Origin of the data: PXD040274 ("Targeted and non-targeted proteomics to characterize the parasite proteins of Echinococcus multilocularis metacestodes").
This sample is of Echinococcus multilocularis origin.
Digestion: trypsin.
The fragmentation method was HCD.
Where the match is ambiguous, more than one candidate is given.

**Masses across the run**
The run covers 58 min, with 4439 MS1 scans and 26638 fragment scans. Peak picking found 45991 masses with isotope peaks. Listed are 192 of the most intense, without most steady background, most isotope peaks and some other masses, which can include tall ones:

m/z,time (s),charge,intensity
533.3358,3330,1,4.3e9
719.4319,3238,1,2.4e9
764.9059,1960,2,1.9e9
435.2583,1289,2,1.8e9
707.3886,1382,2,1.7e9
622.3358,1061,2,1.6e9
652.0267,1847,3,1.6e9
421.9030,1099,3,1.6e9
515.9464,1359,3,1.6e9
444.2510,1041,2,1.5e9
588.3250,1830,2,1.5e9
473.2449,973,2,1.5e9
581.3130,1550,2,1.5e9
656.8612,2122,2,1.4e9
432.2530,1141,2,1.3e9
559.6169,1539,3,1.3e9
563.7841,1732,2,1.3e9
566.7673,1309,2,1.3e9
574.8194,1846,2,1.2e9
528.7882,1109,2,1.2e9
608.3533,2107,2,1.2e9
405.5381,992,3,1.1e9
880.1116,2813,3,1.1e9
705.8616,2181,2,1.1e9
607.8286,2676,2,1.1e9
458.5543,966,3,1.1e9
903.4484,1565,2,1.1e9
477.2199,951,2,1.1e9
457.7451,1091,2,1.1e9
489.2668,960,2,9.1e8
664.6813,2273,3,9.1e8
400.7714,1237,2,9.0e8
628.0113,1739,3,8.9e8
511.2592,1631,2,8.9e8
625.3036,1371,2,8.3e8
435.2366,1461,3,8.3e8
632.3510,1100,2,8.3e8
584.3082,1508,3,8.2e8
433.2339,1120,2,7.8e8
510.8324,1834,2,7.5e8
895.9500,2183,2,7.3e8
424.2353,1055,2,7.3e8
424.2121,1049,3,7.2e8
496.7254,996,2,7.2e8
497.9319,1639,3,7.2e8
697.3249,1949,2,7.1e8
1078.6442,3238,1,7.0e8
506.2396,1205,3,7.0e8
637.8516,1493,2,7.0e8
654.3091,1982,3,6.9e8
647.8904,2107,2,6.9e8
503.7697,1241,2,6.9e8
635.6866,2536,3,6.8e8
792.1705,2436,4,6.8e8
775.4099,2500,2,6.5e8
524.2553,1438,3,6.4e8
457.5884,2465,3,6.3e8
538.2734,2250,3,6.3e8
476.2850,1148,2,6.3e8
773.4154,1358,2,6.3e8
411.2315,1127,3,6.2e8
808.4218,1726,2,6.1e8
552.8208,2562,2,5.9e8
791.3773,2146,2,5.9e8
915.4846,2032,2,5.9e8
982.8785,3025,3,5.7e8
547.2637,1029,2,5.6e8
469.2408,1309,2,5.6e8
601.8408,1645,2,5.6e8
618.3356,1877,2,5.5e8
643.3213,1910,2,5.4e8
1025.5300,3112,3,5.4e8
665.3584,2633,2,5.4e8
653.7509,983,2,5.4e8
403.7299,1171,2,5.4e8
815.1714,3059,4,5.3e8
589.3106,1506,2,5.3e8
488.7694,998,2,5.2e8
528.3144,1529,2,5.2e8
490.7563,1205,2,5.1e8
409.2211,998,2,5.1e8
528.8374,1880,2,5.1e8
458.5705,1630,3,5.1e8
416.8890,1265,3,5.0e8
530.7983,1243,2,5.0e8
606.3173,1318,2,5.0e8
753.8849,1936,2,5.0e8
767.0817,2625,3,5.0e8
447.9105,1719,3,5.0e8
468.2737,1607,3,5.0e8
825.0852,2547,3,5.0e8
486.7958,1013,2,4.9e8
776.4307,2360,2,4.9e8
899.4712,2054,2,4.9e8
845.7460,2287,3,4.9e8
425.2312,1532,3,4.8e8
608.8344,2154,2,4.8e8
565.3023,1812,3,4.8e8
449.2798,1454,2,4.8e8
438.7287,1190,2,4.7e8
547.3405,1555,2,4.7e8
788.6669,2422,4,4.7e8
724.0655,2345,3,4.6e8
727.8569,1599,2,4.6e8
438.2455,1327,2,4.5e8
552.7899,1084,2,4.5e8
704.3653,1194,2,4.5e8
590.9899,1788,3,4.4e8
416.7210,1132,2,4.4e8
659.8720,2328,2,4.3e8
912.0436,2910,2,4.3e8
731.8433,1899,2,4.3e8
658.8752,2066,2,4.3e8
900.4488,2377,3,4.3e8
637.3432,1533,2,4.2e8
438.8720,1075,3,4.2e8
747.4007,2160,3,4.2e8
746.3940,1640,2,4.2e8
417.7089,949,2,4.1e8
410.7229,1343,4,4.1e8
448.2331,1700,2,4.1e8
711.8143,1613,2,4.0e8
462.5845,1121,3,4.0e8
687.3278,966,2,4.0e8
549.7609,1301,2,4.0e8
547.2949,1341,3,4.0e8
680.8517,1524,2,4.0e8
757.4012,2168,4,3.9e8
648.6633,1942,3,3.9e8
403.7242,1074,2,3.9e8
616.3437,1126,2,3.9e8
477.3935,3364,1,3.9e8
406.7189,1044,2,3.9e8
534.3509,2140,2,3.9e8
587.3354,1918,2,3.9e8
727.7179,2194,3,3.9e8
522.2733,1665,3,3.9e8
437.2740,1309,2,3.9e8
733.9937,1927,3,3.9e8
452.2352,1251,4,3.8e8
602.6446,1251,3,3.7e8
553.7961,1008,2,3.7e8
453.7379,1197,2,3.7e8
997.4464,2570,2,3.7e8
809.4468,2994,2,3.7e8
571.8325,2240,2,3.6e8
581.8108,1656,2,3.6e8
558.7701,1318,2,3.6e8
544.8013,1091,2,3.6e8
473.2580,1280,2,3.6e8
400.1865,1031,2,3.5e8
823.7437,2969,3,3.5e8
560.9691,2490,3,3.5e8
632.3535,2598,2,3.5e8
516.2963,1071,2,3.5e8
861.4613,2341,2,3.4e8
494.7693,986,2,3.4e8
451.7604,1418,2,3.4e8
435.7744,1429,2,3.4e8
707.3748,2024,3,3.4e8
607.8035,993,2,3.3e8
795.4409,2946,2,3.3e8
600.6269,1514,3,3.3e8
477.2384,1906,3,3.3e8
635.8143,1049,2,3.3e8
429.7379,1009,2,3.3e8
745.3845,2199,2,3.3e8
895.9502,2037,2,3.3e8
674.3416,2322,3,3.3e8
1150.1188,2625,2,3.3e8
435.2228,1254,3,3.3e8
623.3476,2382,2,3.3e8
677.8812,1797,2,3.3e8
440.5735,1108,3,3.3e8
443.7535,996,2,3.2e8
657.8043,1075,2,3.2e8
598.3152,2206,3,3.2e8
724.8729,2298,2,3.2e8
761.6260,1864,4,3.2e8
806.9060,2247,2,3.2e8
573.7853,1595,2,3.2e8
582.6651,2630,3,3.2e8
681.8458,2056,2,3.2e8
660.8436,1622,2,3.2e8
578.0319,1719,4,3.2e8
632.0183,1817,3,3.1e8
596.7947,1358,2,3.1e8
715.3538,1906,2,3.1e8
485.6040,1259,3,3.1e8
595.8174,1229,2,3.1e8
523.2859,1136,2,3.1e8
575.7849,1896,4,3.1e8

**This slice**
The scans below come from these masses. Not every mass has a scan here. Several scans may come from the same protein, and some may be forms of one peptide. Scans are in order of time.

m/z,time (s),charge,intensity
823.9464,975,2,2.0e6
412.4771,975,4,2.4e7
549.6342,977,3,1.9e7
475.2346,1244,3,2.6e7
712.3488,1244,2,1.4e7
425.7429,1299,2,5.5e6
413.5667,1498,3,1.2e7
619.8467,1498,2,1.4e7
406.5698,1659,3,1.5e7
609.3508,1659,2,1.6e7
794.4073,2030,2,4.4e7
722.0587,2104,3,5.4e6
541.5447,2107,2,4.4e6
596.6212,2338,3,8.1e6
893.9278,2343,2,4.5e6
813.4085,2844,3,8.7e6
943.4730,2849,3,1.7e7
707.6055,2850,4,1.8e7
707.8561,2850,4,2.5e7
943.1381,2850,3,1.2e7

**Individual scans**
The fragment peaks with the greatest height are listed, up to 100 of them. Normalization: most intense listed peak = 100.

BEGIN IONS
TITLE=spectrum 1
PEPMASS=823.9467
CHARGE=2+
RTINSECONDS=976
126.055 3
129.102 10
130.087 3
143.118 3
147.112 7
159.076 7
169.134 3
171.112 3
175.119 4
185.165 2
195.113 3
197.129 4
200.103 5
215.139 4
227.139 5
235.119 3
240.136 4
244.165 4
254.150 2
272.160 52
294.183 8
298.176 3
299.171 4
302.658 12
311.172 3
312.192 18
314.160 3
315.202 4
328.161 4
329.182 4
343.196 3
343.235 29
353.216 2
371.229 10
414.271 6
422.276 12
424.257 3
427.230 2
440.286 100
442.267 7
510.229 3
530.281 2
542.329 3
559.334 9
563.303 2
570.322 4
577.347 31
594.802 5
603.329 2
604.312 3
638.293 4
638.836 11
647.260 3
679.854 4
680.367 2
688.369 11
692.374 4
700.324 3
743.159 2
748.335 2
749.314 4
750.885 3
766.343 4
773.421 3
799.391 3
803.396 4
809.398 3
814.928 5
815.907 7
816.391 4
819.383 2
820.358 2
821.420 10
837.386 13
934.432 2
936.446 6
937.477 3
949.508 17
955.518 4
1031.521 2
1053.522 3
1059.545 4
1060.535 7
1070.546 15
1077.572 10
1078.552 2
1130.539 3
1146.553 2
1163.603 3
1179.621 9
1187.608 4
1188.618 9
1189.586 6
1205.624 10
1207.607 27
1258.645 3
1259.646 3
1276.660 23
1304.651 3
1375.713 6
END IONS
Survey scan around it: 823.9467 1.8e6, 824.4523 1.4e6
Best match: TGIVAQQKEDHPPVK (99%)
Protein: ATP synthase subunit gamma, mitochondrial (EmuJ_000115600, A0A087VYT8)
Fragment assignments: 147.112 [y1]; 343.235 [y3]; 440.286 [y4]; 577.347 [y5]; 692.374 [y6]; 821.420 [y7]; 949.508 [y8]; 1077.572 [y9]; 1205.624 [y10]; 1276.660 [y11]; 638.836 [y11++]; 1375.713 [y12]; 688.369 [y12++]; 773.421 [y14++]; 159.076 [b2]; 272.160 [b3]; 371.229 [b4]; 442.267 [b5]; 570.322 [b6]; 955.518 [b9]; 1070.546 [b10]; 1207.607 [b11]; 604.312 [b11++]; 1304.651 [b12]; 750.885 [b14++]; 129.102 [y1-H2O]; 130.087 [y1-NH3]; 422.276 [y4-H2O]; 803.396 [y7-H2O]; 1059.545 [y9-H2O]; 1060.535 [y9-NH3]; 530.281 [y9-H2O++]; 1187.608 [y10-H2O]; 594.802 [y10-NH3++]; 1258.645 [y11-H2O]; 1259.646 [y11-NH3]; 679.854 [y12-NH3++]; 254.150 [b3-H2O]; 353.216 [b4-H2O]; 424.257 [b5-H2O]; 680.367 [b7-H2O]; 1053.522 [b10-NH3]; 1189.586 [b11-H2O]; 244.165 [a3]; 414.271 [a5]; 542.329 [a6]; 814.928 [precursor-H2O++]; 143.118 [internal-GI-CO]; 169.134 [internal-PV-CO]; 171.112 [internal-GI]; 195.113 [internal-PP]; 197.129 [internal-PV]; 200.103 [internal-AQ]; 235.119 [internal-HP]; 294.183 [internal-PPV]; 299.171 [internal-VAQ]; 328.161 [internal-AQQ]; 427.230 [internal-VAQQ]; 510.229 [internal-KEDH]

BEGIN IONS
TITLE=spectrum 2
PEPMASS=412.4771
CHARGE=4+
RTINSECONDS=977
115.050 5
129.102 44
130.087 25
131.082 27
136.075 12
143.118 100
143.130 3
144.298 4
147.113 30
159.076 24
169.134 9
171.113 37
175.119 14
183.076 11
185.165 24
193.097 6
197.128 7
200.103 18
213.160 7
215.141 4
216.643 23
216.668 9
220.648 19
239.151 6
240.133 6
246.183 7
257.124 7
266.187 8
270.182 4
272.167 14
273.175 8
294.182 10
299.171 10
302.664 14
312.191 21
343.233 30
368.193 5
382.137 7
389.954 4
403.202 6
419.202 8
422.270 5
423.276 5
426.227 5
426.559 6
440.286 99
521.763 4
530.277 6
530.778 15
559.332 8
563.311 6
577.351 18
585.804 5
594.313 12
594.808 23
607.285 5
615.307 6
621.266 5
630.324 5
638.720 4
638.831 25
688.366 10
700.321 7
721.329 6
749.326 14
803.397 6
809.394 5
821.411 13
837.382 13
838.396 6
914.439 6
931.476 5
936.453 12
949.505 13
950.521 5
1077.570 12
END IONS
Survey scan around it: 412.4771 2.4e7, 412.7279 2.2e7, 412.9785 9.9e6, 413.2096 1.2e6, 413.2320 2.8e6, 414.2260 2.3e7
Same neutral mass as scan 1, at another charge and at about the same time. The peaks in common include that scan's y3, y4, y5, y7, y8, y9, y11++ and y12++.
Best match: TGIVAQQKEDHPPVK (99%)
Protein: ATP synthase subunit gamma, mitochondrial (EmuJ_000115600, A0A087VYT8)
Fragment assignments: 147.113 [y1]; 246.183 [y2]; 343.233 [y3]; 440.286 [y4]; 220.648 [y4++]; 577.351 [y5]; 821.411 [y7]; 949.505 [y8]; 1077.570 [y9]; 638.831 [y11++]; 426.227 [y11+++]; 688.366 [y12++]; 159.076 [b2]; 403.202 [b11+++]; 129.102 [y1-H2O]; 130.087 [y1-NH3]; 803.397 [y7-H2O]; 530.277 [y9-H2O++]; 530.778 [y9-NH3++]; 594.313 [y10-H2O++]; 594.808 [y10-NH3++]; 630.324 [y11-NH3++]; 131.082 [a2]; 143.118 [internal-GI-CO]; 169.134 [internal-PV-CO]; 171.113 [internal-GI]; 185.165 [internal-IV-CO]; 197.128 [internal-PV]; 200.103 [internal-AQ]; 213.160 [internal-IV]; 257.124 [internal-QQ]; 270.182 [internal-GIV]; 294.182 [internal-PPV]; 299.171 [internal-VAQ]; 382.137 [internal-EDH]; 426.559 [y11+++ isotope]

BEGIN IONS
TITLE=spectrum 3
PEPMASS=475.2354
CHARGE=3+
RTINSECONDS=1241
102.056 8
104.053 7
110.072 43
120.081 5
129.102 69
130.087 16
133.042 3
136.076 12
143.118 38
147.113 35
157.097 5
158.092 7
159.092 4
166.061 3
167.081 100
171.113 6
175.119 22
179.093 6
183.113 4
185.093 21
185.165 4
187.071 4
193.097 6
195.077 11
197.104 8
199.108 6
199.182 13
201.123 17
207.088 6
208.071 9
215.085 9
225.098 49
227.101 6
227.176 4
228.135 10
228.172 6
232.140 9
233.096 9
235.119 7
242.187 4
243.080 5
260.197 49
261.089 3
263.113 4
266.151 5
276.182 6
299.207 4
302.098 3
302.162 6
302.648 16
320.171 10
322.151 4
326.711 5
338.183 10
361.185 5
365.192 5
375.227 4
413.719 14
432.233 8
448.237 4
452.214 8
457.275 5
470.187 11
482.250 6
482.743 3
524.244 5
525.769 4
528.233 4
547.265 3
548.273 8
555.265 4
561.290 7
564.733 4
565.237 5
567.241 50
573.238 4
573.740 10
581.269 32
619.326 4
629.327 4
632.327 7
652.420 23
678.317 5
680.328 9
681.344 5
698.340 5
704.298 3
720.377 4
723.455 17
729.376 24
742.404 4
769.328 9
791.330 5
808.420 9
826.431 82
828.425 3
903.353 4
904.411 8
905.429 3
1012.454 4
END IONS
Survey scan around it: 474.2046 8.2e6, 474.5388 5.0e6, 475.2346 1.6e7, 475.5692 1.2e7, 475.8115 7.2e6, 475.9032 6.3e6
Best match: EMLSHPPAGEDIK (99%)
Protein: ATP synthase subunit gamma, mitochondrial (EmuJ_000115600, A0A087VYT8)
Fragment assignments: 147.113 [y1]; 260.197 [y2]; 375.227 [y3]; 561.290 [y5]; 632.327 [y6]; 729.376 [y7]; 365.192 [y7++]; 826.431 [y8]; 413.719 [y8++]; 482.250 [y9++]; 525.769 [y10++]; 261.089 [b2]; 129.102 [y1-H2O]; 130.087 [y1-NH3]; 242.187 [y2-H2O]; 808.420 [y8-H2O]; 243.080 [b2-H2O]; 573.740 [b11-H2O++]; 102.056 [a1]; 233.096 [a2]; 266.151 [internal-PPA]; 302.098 [internal-GED]; 320.171 [internal-LSH-H2O]; 322.151 [internal-SHP]; 338.183 [internal-LSH]; 452.214 [internal-PPAGE]; 470.187 [internal-PAGED]; 567.241 [internal-PPAGED]; 104.053 [imm M]; 110.072 [imm H]

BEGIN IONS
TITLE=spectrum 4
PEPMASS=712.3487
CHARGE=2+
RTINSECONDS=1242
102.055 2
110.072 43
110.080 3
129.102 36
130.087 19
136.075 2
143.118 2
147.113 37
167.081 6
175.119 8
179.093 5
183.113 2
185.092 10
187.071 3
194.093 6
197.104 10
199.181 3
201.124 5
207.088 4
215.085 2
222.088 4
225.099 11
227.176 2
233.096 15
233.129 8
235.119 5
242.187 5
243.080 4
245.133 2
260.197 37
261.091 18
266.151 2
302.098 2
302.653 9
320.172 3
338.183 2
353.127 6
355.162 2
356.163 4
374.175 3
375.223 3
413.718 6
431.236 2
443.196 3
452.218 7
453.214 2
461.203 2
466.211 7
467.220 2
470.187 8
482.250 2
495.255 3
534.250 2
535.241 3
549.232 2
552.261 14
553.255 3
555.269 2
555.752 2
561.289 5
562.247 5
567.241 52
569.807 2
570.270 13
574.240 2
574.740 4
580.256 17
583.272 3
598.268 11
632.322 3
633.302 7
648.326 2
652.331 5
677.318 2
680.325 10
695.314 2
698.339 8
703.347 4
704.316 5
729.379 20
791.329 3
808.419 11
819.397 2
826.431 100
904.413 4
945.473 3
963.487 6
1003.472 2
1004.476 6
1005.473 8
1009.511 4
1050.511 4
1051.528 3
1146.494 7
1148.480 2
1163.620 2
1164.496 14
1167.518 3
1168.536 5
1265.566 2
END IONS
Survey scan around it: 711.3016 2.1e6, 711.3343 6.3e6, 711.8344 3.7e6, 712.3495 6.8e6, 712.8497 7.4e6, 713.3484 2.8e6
Same neutral mass as scan 3, in a different charge state and at about the same time. Recurring here: that scan's y2, y3, y5, y6, y7, y8, y8++ and y9++.
Best match: EMLSHPPAGEDIK (99%)
Protein: ATP synthase subunit gamma, mitochondrial (EmuJ_000115600, A0A087VYT8)
Fragment assignments: 147.113 [y1]; 260.197 [y2]; 375.223 [y3]; 561.289 [y5]; 632.322 [y6]; 729.379 [y7]; 826.431 [y8]; 413.718 [y8++]; 963.487 [y9]; 482.250 [y9++]; 1050.511 [y10]; 1163.620 [y11]; 261.091 [b2]; 374.175 [b3]; 461.203 [b4]; 598.268 [b5]; 695.314 [b6]; 1164.496 [b11]; 129.102 [y1-H2O]; 130.087 [y1-NH3]; 242.187 [y2-H2O]; 808.419 [y8-H2O]; 945.473 [y9-H2O]; 243.080 [b2-H2O]; 356.163 [b3-H2O]; 443.196 [b4-H2O]; 580.256 [b5-H2O]; 677.318 [b6-H2O]; 1146.494 [b11-H2O]; 102.055 [a1]; 233.096 [a2]; 570.270 [a5]; 703.347 [precursor-H2O++]; 183.113 [internal-LS-H2O]; 187.071 [internal-GE]; 197.104 [internal-SH-CO]; 201.124 [internal-LS]; 207.088 [internal-SH-H2O]; 225.099 [internal-SH]; 235.119 [internal-HP]; 245.133 [internal-ML]; 266.151 [internal-PPA]; 302.098 [internal-GED]; 320.172 [internal-LSH-H2O]; 338.183 [internal-LSH]; 355.162 [internal-PAGE]; 470.187 [internal-PAGED]; 567.241 [internal-PPAGED]; 583.272 [internal-PAGEDI]; 110.072 [imm H]

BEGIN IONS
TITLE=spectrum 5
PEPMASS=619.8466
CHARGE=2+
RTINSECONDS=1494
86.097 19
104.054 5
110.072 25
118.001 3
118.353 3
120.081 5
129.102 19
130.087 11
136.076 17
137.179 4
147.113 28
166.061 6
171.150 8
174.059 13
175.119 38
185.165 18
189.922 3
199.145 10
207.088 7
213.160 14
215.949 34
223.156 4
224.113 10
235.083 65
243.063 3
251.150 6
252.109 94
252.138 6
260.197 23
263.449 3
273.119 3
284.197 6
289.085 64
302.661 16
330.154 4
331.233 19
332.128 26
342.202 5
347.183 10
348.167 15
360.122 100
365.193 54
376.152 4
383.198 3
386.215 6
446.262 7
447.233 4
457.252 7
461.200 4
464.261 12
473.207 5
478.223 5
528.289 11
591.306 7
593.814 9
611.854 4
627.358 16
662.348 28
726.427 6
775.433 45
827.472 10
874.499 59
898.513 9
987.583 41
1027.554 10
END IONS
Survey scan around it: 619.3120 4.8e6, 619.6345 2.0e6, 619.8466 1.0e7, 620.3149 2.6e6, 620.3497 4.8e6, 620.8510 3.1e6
Best match: NHLVIAITSDR (99%)
Protein: ATP synthase subunit gamma, mitochondrial (EmuJ_000115600, A0A087VYT8)
Fragment assignments: 175.119 [y1]; 478.223 [y4]; 591.306 [y5]; 662.348 [y6]; 775.433 [y7]; 874.499 [y8]; 987.583 [y9]; 252.109 [b2]; 365.193 [b3]; 464.261 [b4]; 273.119 [y2-NH3]; 461.200 [y4-NH3]; 235.083 [b2-NH3]; 347.183 [b3-H2O]; 348.167 [b3-NH3]; 447.233 [b4-NH3]; 224.113 [a2]; 185.165 [internal-LV-CO]; 213.160 [internal-LV]; 223.156 [internal-HL-CO]; 251.150 [internal-HL]; 284.197 [internal-VIA]; 86.097 [imm L/I]; 110.072 [imm H]

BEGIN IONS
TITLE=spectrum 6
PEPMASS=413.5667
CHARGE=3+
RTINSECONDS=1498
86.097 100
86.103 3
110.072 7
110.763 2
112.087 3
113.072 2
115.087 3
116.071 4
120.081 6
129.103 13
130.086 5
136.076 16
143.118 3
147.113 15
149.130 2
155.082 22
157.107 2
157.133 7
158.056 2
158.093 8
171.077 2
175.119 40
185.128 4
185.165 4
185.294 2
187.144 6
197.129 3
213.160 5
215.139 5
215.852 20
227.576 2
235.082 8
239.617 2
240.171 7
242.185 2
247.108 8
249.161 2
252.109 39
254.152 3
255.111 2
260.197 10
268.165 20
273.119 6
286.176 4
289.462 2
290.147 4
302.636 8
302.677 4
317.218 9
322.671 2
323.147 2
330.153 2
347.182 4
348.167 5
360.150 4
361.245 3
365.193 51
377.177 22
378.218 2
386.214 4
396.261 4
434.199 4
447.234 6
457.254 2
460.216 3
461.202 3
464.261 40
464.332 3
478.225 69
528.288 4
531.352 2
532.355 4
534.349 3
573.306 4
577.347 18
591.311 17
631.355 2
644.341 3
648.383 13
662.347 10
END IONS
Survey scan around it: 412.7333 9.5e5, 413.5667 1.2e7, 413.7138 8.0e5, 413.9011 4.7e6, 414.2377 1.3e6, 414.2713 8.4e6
Same neutral mass as scan 5, in a different charge state and at about the same time. Shared peaks include scan 5's b2, b3, b4, y1, y4, y5 and y6.
Best match: NHLVIAITSDR (99%)
Protein: ATP synthase subunit gamma, mitochondrial (EmuJ_000115600, A0A087VYT8)
Fragment assignments: 175.119 [y1]; 290.147 [y2]; 377.177 [y3]; 478.225 [y4]; 239.617 [y4++]; 591.311 [y5]; 662.347 [y6]; 252.109 [b2]; 365.193 [b3]; 464.261 [b4]; 577.347 [b5]; 648.383 [b6]; 157.107 [y1-H2O]; 158.093 [y1-NH3]; 273.119 [y2-NH3]; 360.150 [y3-NH3]; 460.216 [y4-H2O]; 461.202 [y4-NH3]; 644.341 [y6-H2O]; 322.671 [y6-H2O++]; 235.082 [b2-NH3]; 347.182 [b3-H2O]; 348.167 [b3-NH3]; 447.234 [b4-NH3]; 631.355 [b6-NH3]; 157.133 [internal-IA-CO]; 185.128 [internal-IA]; 185.165 [internal-LV-CO]; 187.144 [internal-IT-CO]; 197.129 [internal-IT-H2O]; 213.160 [internal-LV]; 215.139 [internal-IT]; 268.165 [internal-AIT-H2O]; 286.176 [internal-AIT]; 86.097 [imm L/I]; 110.072 [imm H]; 112.087 [imm R-NH3]

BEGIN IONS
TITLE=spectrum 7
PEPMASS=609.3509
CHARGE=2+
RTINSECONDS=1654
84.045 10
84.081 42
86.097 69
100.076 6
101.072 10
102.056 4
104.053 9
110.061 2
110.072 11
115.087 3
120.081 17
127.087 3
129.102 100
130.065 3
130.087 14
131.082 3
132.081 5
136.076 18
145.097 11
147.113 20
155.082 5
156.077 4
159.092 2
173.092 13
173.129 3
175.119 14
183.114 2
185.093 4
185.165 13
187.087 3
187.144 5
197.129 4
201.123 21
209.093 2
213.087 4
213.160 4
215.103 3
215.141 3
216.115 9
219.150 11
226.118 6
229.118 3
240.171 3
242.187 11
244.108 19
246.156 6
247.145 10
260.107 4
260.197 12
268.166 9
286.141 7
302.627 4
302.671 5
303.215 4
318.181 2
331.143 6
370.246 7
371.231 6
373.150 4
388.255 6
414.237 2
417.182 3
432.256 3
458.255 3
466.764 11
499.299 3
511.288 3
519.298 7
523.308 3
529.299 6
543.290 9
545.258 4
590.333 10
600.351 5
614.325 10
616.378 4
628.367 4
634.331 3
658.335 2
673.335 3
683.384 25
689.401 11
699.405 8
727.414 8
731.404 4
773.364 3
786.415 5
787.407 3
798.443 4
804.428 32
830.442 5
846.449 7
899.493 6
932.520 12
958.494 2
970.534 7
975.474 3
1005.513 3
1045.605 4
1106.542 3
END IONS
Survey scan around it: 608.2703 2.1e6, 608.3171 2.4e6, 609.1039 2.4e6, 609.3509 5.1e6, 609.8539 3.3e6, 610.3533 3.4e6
Best match: ATLKDVAMQLK (99%)
Protein: ATP synthase subunit gamma, mitochondrial (EmuJ_000115600, A0A087VYT8)
Fragment assignments: 147.113 [y1]; 260.197 [y2]; 388.255 [y3]; 519.298 [y4]; 590.333 [y5]; 689.401 [y6]; 804.428 [y7]; 932.520 [y8]; 466.764 [y8++]; 1045.605 [y9]; 523.308 [y9++]; 173.092 [b2]; 529.299 [b5]; 628.367 [b6]; 699.405 [b7]; 830.442 [b8]; 958.494 [b9]; 129.102 [y1-H2O]; 130.087 [y1-NH3]; 242.187 [y2-H2O]; 370.246 [y3-H2O]; 371.231 [y3-NH3]; 786.415 [y7-H2O]; 787.407 [y7-NH3]; 458.255 [y8-NH3++]; 155.082 [b2-H2O]; 268.166 [b3-H2O]; 511.288 [b5-H2O]; 145.097 [a2]; 600.351 [precursor-H2O++]; 286.141 [internal-DVA]; 331.143 [internal-AMQ]; 414.237 [internal-KDVA]; 417.182 [internal-DVAM]; 84.045 [imm Q-NH3]; 84.081 [imm K-NH3]; 86.097 [imm L/I]; 101.072 [imm Q]; 104.053 [imm M]

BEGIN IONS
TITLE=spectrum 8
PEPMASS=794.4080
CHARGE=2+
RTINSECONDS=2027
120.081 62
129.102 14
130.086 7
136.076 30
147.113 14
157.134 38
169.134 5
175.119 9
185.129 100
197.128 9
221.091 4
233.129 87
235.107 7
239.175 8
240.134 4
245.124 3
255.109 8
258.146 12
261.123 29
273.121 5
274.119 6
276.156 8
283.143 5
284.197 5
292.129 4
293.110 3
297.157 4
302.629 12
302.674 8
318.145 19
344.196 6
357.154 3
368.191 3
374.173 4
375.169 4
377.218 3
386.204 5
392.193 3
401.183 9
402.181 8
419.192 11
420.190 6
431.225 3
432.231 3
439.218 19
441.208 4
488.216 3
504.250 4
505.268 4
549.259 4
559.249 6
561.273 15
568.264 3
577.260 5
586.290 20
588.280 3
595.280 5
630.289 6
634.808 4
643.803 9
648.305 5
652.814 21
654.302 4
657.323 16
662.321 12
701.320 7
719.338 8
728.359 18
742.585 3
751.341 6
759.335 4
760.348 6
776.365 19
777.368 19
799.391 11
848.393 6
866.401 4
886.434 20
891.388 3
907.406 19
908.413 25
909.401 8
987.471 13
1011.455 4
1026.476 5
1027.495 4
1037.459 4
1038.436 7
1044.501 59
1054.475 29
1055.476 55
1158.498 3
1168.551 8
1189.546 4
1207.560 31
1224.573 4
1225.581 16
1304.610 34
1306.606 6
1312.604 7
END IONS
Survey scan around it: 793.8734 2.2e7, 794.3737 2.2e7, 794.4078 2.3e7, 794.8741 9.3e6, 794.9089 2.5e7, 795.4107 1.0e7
Best match: LAVPYGTSAAAFYEK (99%)
Protein: ATP synthase subunit gamma, mitochondrial (EmuJ_000115600, A0A087VYT8)
Fragment assignments: 147.113 [y1]; 276.156 [y2]; 439.218 [y3]; 586.290 [y4]; 657.323 [y5]; 728.359 [y6]; 799.391 [y7]; 886.434 [y8]; 987.471 [y9]; 1044.501 [y10]; 1207.560 [y11]; 1304.610 [y12]; 652.814 [y12++]; 185.129 [b2]; 284.197 [b3]; 129.102 [y1-H2O]; 130.086 [y1-NH3]; 258.146 [y2-H2O]; 1026.476 [y10-H2O]; 1189.546 [y11-H2O]; 595.280 [y11-H2O++]; 643.803 [y12-H2O++]; 157.134 [a2]; 169.134 [internal-VP-CO]; 197.128 [internal-VP]; 221.091 [internal-YG]; 233.129 [internal-PY-CO]; 261.123 [internal-PY]; 293.110 [internal-YE]; 318.145 [internal-PYG]; 419.192 [internal-PYGT]; 577.260 [internal-PYGTSA]; 120.081 [imm F]; 136.076 [imm Y]
Probably co-isolated: GAFSGIFMNTGGGGASR (2+), giving 175.119 [y1]; 420.190 [b5]; 504.250 [y6]; 561.273 [y7]; 662.321 [y8]; 776.365 [y9]; 907.406 [y10]; 1054.475 [y11]; 1224.573 [y13]

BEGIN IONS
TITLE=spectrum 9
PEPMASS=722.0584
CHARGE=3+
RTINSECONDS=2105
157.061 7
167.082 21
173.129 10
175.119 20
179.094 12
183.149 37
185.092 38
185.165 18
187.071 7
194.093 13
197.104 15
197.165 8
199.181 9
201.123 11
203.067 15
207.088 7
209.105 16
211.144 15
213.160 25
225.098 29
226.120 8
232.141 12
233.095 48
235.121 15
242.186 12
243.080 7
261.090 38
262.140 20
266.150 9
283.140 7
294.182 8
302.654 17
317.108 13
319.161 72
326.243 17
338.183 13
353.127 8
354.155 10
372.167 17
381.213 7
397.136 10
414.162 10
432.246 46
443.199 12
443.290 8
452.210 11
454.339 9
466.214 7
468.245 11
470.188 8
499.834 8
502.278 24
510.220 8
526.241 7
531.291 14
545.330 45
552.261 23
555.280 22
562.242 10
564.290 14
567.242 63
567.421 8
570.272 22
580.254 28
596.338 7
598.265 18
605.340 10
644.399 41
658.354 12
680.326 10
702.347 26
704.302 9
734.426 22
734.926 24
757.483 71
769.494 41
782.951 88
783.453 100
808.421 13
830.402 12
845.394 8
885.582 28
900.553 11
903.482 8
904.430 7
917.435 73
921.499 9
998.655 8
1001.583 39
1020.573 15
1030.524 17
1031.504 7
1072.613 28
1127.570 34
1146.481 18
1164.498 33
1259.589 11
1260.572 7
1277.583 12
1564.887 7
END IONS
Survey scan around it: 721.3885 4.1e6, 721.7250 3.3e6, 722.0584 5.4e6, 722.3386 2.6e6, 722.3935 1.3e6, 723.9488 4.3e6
Best match: EMLSHPPAGEDIKLVLIGDK isolated at M+2 (99%)
Protein: ATP synthase subunit gamma, mitochondrial (EmuJ_000115600, A0A087VYT8)
Fragment assignments: 262.140 [y2]; 319.161 [y3]; 432.246 [y4]; 545.330 [y5]; 644.399 [y6]; 757.483 [y7]; 885.582 [y8]; 443.290 [y8++]; 998.655 [y9]; 499.834 [y9++]; 734.426 [y14++]; 1564.887 [y15]; 782.951 [y15++]; 261.090 [b2]; 598.265 [b5]; 1164.498 [b11]; 1277.583 [b12]; 243.080 [b2-H2O]; 443.199 [b4-H2O]; 580.254 [b5-H2O]; 845.394 [b8-H2O]; 1146.481 [b11-H2O]; 233.095 [a2]; 570.272 [a5]; 226.120 [internal-PAG]; 266.150 [internal-PPA]; 326.243 [internal-LVL]; 338.183 [internal-LSH]; 454.339 [internal-IKLV]; 470.188 [internal-PAGED]; 567.242 [internal-PPAGED]; 734.926 [y14++ isotope]; 783.453 [y15++ isotope]

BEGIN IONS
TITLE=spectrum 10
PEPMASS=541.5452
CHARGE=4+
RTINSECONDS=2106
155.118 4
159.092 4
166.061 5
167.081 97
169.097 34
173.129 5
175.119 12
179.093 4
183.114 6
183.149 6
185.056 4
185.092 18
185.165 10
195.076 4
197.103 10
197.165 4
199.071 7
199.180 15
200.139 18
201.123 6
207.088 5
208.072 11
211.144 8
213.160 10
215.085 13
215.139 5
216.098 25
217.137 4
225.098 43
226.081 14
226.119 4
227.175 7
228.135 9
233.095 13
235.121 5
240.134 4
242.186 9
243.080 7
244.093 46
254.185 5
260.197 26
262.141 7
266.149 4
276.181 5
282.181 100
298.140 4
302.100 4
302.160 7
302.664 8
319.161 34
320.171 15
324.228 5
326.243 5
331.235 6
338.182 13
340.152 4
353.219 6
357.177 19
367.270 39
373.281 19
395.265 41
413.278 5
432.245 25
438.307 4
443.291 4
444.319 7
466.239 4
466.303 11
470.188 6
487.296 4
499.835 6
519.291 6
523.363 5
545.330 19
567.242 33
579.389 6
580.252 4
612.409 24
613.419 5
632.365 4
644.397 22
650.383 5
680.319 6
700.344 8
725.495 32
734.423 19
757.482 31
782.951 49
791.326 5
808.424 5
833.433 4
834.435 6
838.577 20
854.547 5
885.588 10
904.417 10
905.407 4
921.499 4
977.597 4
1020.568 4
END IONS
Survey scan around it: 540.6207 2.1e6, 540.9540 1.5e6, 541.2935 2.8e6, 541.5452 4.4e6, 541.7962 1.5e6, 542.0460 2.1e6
Best match: EMLSHPPAGEDIKLVLIGDK isolated at M+1 (99%)
Protein: ATP synthase subunit gamma, mitochondrial (EmuJ_000115600, A0A087VYT8)
Fragment assignments: 262.141 [y2]; 319.161 [y3]; 432.245 [y4]; 545.330 [y5]; 644.397 [y6]; 757.482 [y7]; 443.291 [y8++]; 499.835 [y9++]; 650.383 [y12++]; 734.423 [y14++]; 782.951 [y15++]; 243.080 [b2-H2O]; 580.252 [b5-H2O]; 233.095 [a2]

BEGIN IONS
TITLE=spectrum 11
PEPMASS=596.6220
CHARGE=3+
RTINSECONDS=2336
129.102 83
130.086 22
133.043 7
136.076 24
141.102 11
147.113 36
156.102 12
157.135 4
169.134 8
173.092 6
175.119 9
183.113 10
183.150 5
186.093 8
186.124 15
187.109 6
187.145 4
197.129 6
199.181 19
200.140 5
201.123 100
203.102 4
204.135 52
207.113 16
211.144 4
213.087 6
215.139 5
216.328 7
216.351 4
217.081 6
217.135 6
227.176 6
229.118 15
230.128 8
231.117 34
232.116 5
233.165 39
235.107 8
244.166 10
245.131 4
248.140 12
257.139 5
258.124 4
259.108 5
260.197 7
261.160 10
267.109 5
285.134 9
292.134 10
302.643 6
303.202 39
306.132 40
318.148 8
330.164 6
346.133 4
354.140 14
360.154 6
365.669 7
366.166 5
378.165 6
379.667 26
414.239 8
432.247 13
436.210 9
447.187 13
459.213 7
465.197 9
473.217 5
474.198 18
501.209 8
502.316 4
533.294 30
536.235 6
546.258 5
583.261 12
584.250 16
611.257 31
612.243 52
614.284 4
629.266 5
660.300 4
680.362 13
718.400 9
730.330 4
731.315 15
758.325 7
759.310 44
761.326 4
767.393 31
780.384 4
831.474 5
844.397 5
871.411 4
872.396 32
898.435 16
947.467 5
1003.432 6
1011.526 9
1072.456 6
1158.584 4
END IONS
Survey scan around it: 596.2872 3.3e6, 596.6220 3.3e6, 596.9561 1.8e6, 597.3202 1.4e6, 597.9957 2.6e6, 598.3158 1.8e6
Best match: QFSEHFLMSFTEVGK isolated at M+1 (99%)
Protein: ATP synthase subunit gamma, mitochondrial (EmuJ_000115600, A0A087VYT8)
Fragment assignments: 147.113 [y1]; 204.135 [y2]; 303.202 [y3]; 432.247 [y4]; 533.294 [y5]; 680.362 [y6]; 767.393 [y7]; 898.435 [y8]; 1011.526 [y9]; 1158.584 [y10]; 629.266 [b5]; 129.102 [y1-H2O]; 130.086 [y1-NH3]; 186.124 [y2-H2O]; 187.109 [y2-NH3]; 414.239 [y4-H2O]; 258.124 [b2-H2O]; 259.108 [b2-NH3]; 474.198 [b4-H2O]; 611.257 [b5-H2O]; 612.243 [b5-NH3]; 306.132 [b5-H2O++]; 758.325 [b6-H2O]; 759.310 [b6-NH3]; 379.667 [b6-H2O++]; 871.411 [b7-H2O]; 872.396 [b7-NH3]; 436.210 [b7-H2O++]; 1003.432 [b8-NH3]; 248.140 [a2]; 201.123 [internal-EV-CO]; 207.113 [internal-FS-CO]; 217.081 [internal-SE]; 217.135 [internal-LM-CO]; 229.118 [internal-EV]; 233.165 [internal-FL-CO]; 235.107 [internal-FS]; 245.131 [internal-LM]; 257.139 [internal-HF-CO]; 261.160 [internal-FL]; 267.109 [internal-EH]; 285.134 [internal-HF]; 330.164 [internal-TEV]; 354.140 [internal-SEH]; 360.154 [internal-FTE-H2O]; 378.165 [internal-FTE]; 465.197 [internal-SFTE]; 501.209 [internal-FSEH]

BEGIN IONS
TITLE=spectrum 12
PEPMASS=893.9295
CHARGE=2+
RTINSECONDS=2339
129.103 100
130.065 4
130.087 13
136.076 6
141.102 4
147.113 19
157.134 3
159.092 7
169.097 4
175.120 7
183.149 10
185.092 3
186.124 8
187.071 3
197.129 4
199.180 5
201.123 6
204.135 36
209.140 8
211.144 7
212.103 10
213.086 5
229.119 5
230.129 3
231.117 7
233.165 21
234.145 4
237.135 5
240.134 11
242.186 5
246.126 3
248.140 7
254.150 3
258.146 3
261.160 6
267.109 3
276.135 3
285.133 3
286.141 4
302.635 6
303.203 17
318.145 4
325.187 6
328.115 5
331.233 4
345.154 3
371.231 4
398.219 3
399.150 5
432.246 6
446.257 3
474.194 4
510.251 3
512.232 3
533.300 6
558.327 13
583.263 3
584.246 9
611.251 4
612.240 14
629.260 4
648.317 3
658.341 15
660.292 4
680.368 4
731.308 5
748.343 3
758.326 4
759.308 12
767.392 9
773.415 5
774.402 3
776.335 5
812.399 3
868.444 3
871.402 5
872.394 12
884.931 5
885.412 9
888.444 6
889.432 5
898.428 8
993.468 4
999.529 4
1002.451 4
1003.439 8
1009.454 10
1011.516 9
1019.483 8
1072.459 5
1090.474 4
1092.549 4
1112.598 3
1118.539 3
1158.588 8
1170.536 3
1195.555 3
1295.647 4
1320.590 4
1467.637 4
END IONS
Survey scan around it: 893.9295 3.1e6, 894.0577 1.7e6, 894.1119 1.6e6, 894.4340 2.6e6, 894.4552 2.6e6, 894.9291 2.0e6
Best match: QFSEHFLMSFTEVGK (99%)
Protein: ATP synthase subunit gamma, mitochondrial (EmuJ_000115600, A0A087VYT8)
Fragment assignments: 147.113 [y1]; 204.135 [y2]; 303.203 [y3]; 432.246 [y4]; 533.300 [y5]; 680.368 [y6]; 767.392 [y7]; 898.428 [y8]; 1011.516 [y9]; 1158.588 [y10]; 1295.647 [y11]; 648.317 [y11++]; 276.135 [b2]; 629.260 [b5]; 776.335 [b6]; 889.432 [b7]; 129.103 [y1-H2O]; 130.087 [y1-NH3]; 186.124 [y2-H2O]; 345.154 [b3-H2O]; 474.194 [b4-H2O]; 611.251 [b5-H2O]; 612.240 [b5-NH3]; 758.326 [b6-H2O]; 759.308 [b6-NH3]; 871.402 [b7-H2O]; 872.394 [b7-NH3]; 1002.451 [b8-H2O]; 1003.439 [b8-NH3]; 1090.474 [b9-NH3]; 1467.637 [b12-NH3]; 248.140 [a2]; 748.343 [a6]; 884.931 [precursor-H2O++]; 885.412 [precursor-NH3++]; 286.141 [internal-EVG]; 398.219 [internal-HFL]

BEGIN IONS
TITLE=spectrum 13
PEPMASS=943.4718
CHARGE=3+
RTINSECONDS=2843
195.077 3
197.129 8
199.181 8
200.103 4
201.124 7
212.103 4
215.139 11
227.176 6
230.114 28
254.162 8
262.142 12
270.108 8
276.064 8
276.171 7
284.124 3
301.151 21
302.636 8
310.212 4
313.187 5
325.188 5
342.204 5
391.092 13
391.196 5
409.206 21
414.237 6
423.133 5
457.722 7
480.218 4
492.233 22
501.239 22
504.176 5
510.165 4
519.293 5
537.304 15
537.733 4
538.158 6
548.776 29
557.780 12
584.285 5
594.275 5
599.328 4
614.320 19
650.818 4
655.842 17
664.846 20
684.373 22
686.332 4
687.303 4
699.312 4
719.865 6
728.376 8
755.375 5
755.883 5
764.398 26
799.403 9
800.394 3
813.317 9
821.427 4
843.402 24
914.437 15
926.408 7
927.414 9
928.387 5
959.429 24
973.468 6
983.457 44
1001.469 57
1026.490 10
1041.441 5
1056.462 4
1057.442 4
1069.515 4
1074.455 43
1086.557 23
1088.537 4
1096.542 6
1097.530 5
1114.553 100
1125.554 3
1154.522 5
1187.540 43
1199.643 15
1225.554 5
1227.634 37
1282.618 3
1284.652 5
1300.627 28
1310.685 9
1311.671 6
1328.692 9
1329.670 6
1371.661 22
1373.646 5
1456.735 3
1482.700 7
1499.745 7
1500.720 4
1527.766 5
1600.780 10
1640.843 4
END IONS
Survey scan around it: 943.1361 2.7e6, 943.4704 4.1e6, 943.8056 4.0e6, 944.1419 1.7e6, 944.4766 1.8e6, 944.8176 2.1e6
Best match: RPPTFEDASLITQALLDC[+57.0215]DFKFDK isolated at M+1 (99%)
Protein: ATP synthase subunit gamma, mitochondrial (EmuJ_000115600, A0A087VYT8)
Fragment assignments: 262.142 [y2]; 409.206 [y3]; 537.304 [y4]; 684.373 [y5]; 799.403 [y6]; 959.429 [y7]; 480.218 [y7++]; 1074.455 [y8]; 537.733 [y8++]; 1187.540 [y9]; 594.275 [y9++]; 1300.627 [y10]; 650.818 [y10++]; 1371.661 [y11]; 686.332 [y11++]; 1600.780 [y13]; 254.162 [b2]; 599.328 [b5]; 728.376 [b6]; 843.402 [b7]; 914.437 [b8]; 457.722 [b8++]; 1001.469 [b9]; 501.239 [b9++]; 1114.553 [b10]; 557.780 [b10++]; 1227.634 [b11]; 614.320 [b11++]; 1328.692 [b12]; 664.846 [b12++]; 1456.735 [b13]; 1527.766 [b14]; 764.398 [b14++]; 1640.843 [b15]; 391.196 [y3-H2O]; 519.293 [y4-H2O]; 1057.442 [y8-NH3]; 1282.618 [y10-H2O]; 1482.700 [y12-NH3]; 983.457 [b9-H2O]; 492.233 [b9-H2O++]; 1096.542 [b10-H2O]; 1097.530 [b10-NH3]; 548.776 [b10-H2O++]; 1310.685 [b12-H2O]; 1311.671 [b12-NH3]; 655.842 [b12-H2O++]; 719.865 [b13-H2O++]; 755.883 [b14-NH3++]; 973.468 [a9]; 1086.557 [a10]; 1199.643 [a11]; 197.129 [internal-IT-H2O]; 199.181 [internal-LI-CO]; 200.103 [internal-QA]; 201.124 [internal-SL]; 212.103 [internal-TQ-H2O]; 215.139 [internal-IT]; 227.176 [internal-LI]; 230.114 [internal-TQ]; 276.064 [internal-DC[+57.0215]]; 276.171 [internal-FK]; 301.151 [internal-TQA]; 313.187 [internal-QAL]; 342.204 [internal-LLD]; 391.092 [internal-DC[+57.0215]D]; 414.237 [internal-ITQA]; 423.133 [internal-C[+57.0215]DF]; 504.176 [internal-LDC[+57.0215]D]; 538.158 [internal-DC[+57.0215]DF]; 687.303 [internal-PPTFED]

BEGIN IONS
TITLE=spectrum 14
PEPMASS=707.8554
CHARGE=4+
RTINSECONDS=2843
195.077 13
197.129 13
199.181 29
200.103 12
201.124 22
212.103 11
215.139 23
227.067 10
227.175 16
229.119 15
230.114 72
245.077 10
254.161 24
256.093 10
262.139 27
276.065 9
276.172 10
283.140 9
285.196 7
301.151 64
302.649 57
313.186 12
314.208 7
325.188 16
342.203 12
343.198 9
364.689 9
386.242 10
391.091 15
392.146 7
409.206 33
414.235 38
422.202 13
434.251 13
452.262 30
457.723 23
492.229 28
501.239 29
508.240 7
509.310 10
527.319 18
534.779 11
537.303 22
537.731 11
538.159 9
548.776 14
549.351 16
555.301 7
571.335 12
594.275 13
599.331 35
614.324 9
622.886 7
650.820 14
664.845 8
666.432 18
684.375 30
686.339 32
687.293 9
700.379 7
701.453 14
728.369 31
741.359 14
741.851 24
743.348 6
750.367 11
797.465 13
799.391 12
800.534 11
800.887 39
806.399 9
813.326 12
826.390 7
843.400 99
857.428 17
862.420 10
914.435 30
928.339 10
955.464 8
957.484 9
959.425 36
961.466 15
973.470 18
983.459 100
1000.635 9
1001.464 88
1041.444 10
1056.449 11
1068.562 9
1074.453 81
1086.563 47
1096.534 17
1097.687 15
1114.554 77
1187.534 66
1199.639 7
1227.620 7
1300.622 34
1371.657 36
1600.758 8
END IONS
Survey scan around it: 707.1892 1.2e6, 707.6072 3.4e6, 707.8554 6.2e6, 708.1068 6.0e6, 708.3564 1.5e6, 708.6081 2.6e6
Best match: RPPTFEDASLITQALLDC[+57.0215]DFKFDK isolated at M+1 (99%)
Protein: ATP synthase subunit gamma, mitochondrial (EmuJ_000115600, A0A087VYT8)
Fragment assignments: 262.139 [y2]; 409.206 [y3]; 537.303 [y4]; 684.375 [y5]; 799.391 [y6]; 959.425 [y7]; 1074.453 [y8]; 537.731 [y8++]; 1187.534 [y9]; 594.275 [y9++]; 1300.622 [y10]; 650.820 [y10++]; 1371.657 [y11]; 686.339 [y11++]; 750.367 [y12++]; 1600.758 [y13]; 800.887 [y13++]; 857.428 [y14++]; 957.484 [y16++]; 826.390 [y21+++]; 254.161 [b2]; 452.262 [b4]; 599.331 [b5]; 728.369 [b6]; 364.689 [b6++]; 843.400 [b7]; 422.202 [b7++]; 914.435 [b8]; 457.723 [b8++]; 1001.464 [b9]; 501.239 [b9++]; 1114.554 [b10]; 1227.620 [b11]; 614.324 [b11++]; 664.845 [b12++]; 1056.449 [y8-H2O]; 741.359 [y12-H2O++]; 741.851 [y12-NH3++]; 434.251 [b4-H2O]; 983.459 [b9-H2O]; 492.229 [b9-H2O++]; 1096.534 [b10-H2O]; 548.776 [b10-H2O++]; 571.335 [a5]; 700.379 [a6]; 973.470 [a9]; 1086.563 [a10]; 1199.639 [a11]; 197.129 [internal-IT-H2O]; 199.181 [internal-LI-CO]; 200.103 [internal-QA]; 201.124 [internal-SL]; 212.103 [internal-TQ-H2O]; 215.139 [internal-IT]; 227.067 [internal-ED-H2O]; 227.175 [internal-LI]; 229.119 [internal-LD]; 230.114 [internal-TQ]; 245.077 [internal-ED]; 276.065 [internal-DC[+57.0215]]; 276.172 [internal-FK]; 283.140 [internal-TQA-H2O]; 301.151 [internal-TQA]; 313.186 [internal-QAL]; 314.208 [internal-SLI]; 325.188 [internal-ITQ-H2O]; 342.203 [internal-LLD]; 343.198 [internal-ITQ]; 391.091 [internal-DC[+57.0215]D]; 392.146 [internal-FED]; 414.235 [internal-ITQA]; 538.159 [internal-DC[+57.0215]DF]; 687.293 [internal-PPTFED]

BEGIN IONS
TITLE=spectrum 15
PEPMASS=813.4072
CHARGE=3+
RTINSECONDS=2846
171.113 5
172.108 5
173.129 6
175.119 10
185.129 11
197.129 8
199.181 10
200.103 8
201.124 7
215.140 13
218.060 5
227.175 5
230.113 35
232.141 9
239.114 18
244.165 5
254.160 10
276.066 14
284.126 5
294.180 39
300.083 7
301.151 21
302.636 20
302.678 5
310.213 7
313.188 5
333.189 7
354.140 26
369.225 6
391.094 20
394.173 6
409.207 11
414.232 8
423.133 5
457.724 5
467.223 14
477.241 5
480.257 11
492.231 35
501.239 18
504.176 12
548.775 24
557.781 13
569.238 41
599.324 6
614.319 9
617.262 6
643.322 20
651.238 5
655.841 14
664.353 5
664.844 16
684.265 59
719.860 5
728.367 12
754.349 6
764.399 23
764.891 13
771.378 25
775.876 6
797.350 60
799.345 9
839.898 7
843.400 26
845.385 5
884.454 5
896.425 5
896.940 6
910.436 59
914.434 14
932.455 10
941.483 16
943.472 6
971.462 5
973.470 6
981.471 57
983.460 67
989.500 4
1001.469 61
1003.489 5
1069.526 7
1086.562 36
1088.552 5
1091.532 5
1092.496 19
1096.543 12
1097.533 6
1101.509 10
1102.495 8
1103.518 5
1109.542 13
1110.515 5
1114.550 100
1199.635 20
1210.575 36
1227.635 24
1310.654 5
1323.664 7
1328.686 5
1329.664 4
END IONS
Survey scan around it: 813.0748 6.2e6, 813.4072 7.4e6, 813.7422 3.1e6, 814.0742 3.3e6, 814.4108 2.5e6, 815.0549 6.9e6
Best match: RPPTFEDASLITQALLDC[+57.0215]DFK isolated at M+1 (99%)
Protein: ATP synthase subunit gamma, mitochondrial (EmuJ_000115600, A0A087VYT8)
Fragment assignments: 294.180 [y2]; 409.207 [y3]; 569.238 [y4]; 684.265 [y5]; 797.350 [y6]; 910.436 [y7]; 981.471 [y8]; 1109.542 [y9]; 1210.575 [y10]; 1323.664 [y11]; 254.160 [b2]; 599.324 [b5]; 728.367 [b6]; 843.400 [b7]; 914.434 [b8]; 457.724 [b8++]; 1001.469 [b9]; 501.239 [b9++]; 1114.550 [b10]; 557.781 [b10++]; 1227.635 [b11]; 614.319 [b11++]; 1328.686 [b12]; 664.844 [b12++]; 764.399 [b14++]; 1092.496 [y9-NH3]; 896.425 [b8-H2O]; 983.460 [b9-H2O]; 492.231 [b9-H2O++]; 1096.543 [b10-H2O]; 1097.533 [b10-NH3]; 548.775 [b10-H2O++]; 655.841 [b12-H2O++]; 719.860 [b13-H2O++]; 973.470 [a9]; 1086.562 [a10]; 1199.635 [a11]; 172.108 [internal-QA-CO]; 173.129 [internal-SL-CO]; 185.129 [internal-AL]; 197.129 [internal-IT-H2O]; 199.181 [internal-LI-CO]; 200.103 [internal-QA]; 201.124 [internal-SL]; 215.140 [internal-IT]; 227.175 [internal-LI]; 230.113 [internal-TQ]; 276.066 [internal-DC[+57.0215]]; 301.151 [internal-TQA]; 313.188 [internal-QAL]; 391.094 [internal-DC[+57.0215]D]; 414.232 [internal-ITQA]; 423.133 [internal-C[+57.0215]DF]; 504.176 [internal-LDC[+57.0215]D]

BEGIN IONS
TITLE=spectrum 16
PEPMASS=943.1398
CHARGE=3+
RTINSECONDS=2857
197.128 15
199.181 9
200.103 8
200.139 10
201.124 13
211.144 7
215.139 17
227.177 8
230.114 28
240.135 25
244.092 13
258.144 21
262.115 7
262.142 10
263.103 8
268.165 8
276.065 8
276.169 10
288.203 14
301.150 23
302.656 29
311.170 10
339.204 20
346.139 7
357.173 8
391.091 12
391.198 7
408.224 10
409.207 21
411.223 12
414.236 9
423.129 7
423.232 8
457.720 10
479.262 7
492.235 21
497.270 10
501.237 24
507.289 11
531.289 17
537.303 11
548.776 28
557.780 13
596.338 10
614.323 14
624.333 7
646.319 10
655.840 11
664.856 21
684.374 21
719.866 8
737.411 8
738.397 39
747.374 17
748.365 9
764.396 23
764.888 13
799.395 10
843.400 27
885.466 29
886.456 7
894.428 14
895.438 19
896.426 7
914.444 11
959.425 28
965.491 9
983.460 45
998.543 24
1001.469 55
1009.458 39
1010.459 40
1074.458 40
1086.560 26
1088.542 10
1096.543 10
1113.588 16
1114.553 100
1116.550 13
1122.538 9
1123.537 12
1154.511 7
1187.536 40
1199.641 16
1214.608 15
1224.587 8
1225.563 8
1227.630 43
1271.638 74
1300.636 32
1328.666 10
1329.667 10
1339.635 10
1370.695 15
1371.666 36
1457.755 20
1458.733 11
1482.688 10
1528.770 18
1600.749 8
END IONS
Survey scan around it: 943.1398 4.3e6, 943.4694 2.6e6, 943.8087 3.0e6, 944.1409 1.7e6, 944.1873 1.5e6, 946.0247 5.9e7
Best match: RPPTFEDASLITQALLDC[+57.0215]DFKFDK (99%)
Protein: ATP synthase subunit gamma, mitochondrial (EmuJ_000115600, A0A087VYT8)
Fragment assignments: 262.142 [y2]; 409.207 [y3]; 537.303 [y4]; 684.374 [y5]; 799.395 [y6]; 959.425 [y7]; 1074.458 [y8]; 1187.536 [y9]; 1300.636 [y10]; 1371.666 [y11]; 1600.749 [y13]; 843.400 [b7]; 914.444 [b8]; 457.720 [b8++]; 1001.469 [b9]; 501.237 [b9++]; 1114.553 [b10]; 557.780 [b10++]; 1227.630 [b11]; 614.323 [b11++]; 1328.666 [b12]; 664.856 [b12++]; 764.396 [b14++]; 391.198 [y3-H2O]; 1482.688 [y12-NH3]; 896.426 [b8-H2O]; 983.460 [b9-H2O]; 492.235 [b9-H2O++]; 1096.543 [b10-H2O]; 548.776 [b10-H2O++]; 655.840 [b12-H2O++]; 719.866 [b13-H2O++]; 1086.560 [a10]; 1199.641 [a11]; 197.128 [internal-IT-H2O]; 199.181 [internal-LI-CO]; 200.103 [internal-QA]; 201.124 [internal-SL]; 215.139 [internal-IT]; 227.177 [internal-LI]; 230.114 [internal-TQ]; 263.103 [internal-DF]; 276.065 [internal-DC[+57.0215]]; 276.169 [internal-FK]; 301.150 [internal-TQA]; 391.091 [internal-DC[+57.0215]D]; 414.236 [internal-ITQA]; 1329.667 [b12 isotope]

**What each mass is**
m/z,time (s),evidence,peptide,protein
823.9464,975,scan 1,TGIVAQQKEDHPPVK,"ATP synthase subunit gamma, mitochondrial (A0A087VYT8)"
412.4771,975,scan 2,TGIVAQQKEDHPPVK,"ATP synthase subunit gamma, mitochondrial (A0A087VYT8)"
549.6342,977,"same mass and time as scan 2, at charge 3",TGIVAQQKEDHPPVK,"ATP synthase subunit gamma, mitochondrial (A0A087VYT8)"
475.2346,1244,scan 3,EMLSHPPAGEDIK,"ATP synthase subunit gamma, mitochondrial (A0A087VYT8)"
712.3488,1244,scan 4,EMLSHPPAGEDIK,"ATP synthase subunit gamma, mitochondrial (A0A087VYT8)"
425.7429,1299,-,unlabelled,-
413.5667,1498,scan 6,NHLVIAITSDR,"ATP synthase subunit gamma, mitochondrial (A0A087VYT8)"
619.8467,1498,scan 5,NHLVIAITSDR,"ATP synthase subunit gamma, mitochondrial (A0A087VYT8)"
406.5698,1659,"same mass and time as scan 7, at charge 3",ATLKDVAMQLK,"ATP synthase subunit gamma, mitochondrial (A0A087VYT8)"
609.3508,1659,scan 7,ATLKDVAMQLK,"ATP synthase subunit gamma, mitochondrial (A0A087VYT8)"
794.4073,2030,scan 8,LAVPYGTSAAAFYEK,"ATP synthase subunit gamma, mitochondrial (A0A087VYT8)"
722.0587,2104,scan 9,EMLSHPPAGEDIKLVLIGDK isolated at M+2,"ATP synthase subunit gamma, mitochondrial (A0A087VYT8)"
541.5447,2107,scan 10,EMLSHPPAGEDIKLVLIGDK isolated at M+1,"ATP synthase subunit gamma, mitochondrial (A0A087VYT8)"
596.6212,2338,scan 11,QFSEHFLMSFTEVGK isolated at M+1,"ATP synthase subunit gamma, mitochondrial (A0A087VYT8)"
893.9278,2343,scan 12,QFSEHFLMSFTEVGK,"ATP synthase subunit gamma, mitochondrial (A0A087VYT8)"
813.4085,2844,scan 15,RPPTFEDASLITQALLDC[+57.0215]DFK isolated at M+1,"ATP synthase subunit gamma, mitochondrial (A0A087VYT8)"
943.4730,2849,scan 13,RPPTFEDASLITQALLDC[+57.0215]DFKFDK isolated at M+1,"ATP synthase subunit gamma, mitochondrial (A0A087VYT8)"
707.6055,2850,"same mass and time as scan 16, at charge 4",RPPTFEDASLITQALLDC[+57.0215]DFKFDK,"ATP synthase subunit gamma, mitochondrial (A0A087VYT8)"
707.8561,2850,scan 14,RPPTFEDASLITQALLDC[+57.0215]DFKFDK isolated at M+1,"ATP synthase subunit gamma, mitochondrial (A0A087VYT8)"
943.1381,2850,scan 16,RPPTFEDASLITQALLDC[+57.0215]DFKFDK,"ATP synthase subunit gamma, mitochondrial (A0A087VYT8)"

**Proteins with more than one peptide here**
- Scans 1, 2, 3, 4, 5, 6, 7, 8, 9, 10, 11, 12, 13, 14, 15 and 16: 9 peptides of ATP synthase subunit gamma, mitochondrial (EmuJ_000115600, A0A087VYT8). These scans cover residues 20-30, 59-99, 115-134 and 142-180 of its 295 residues.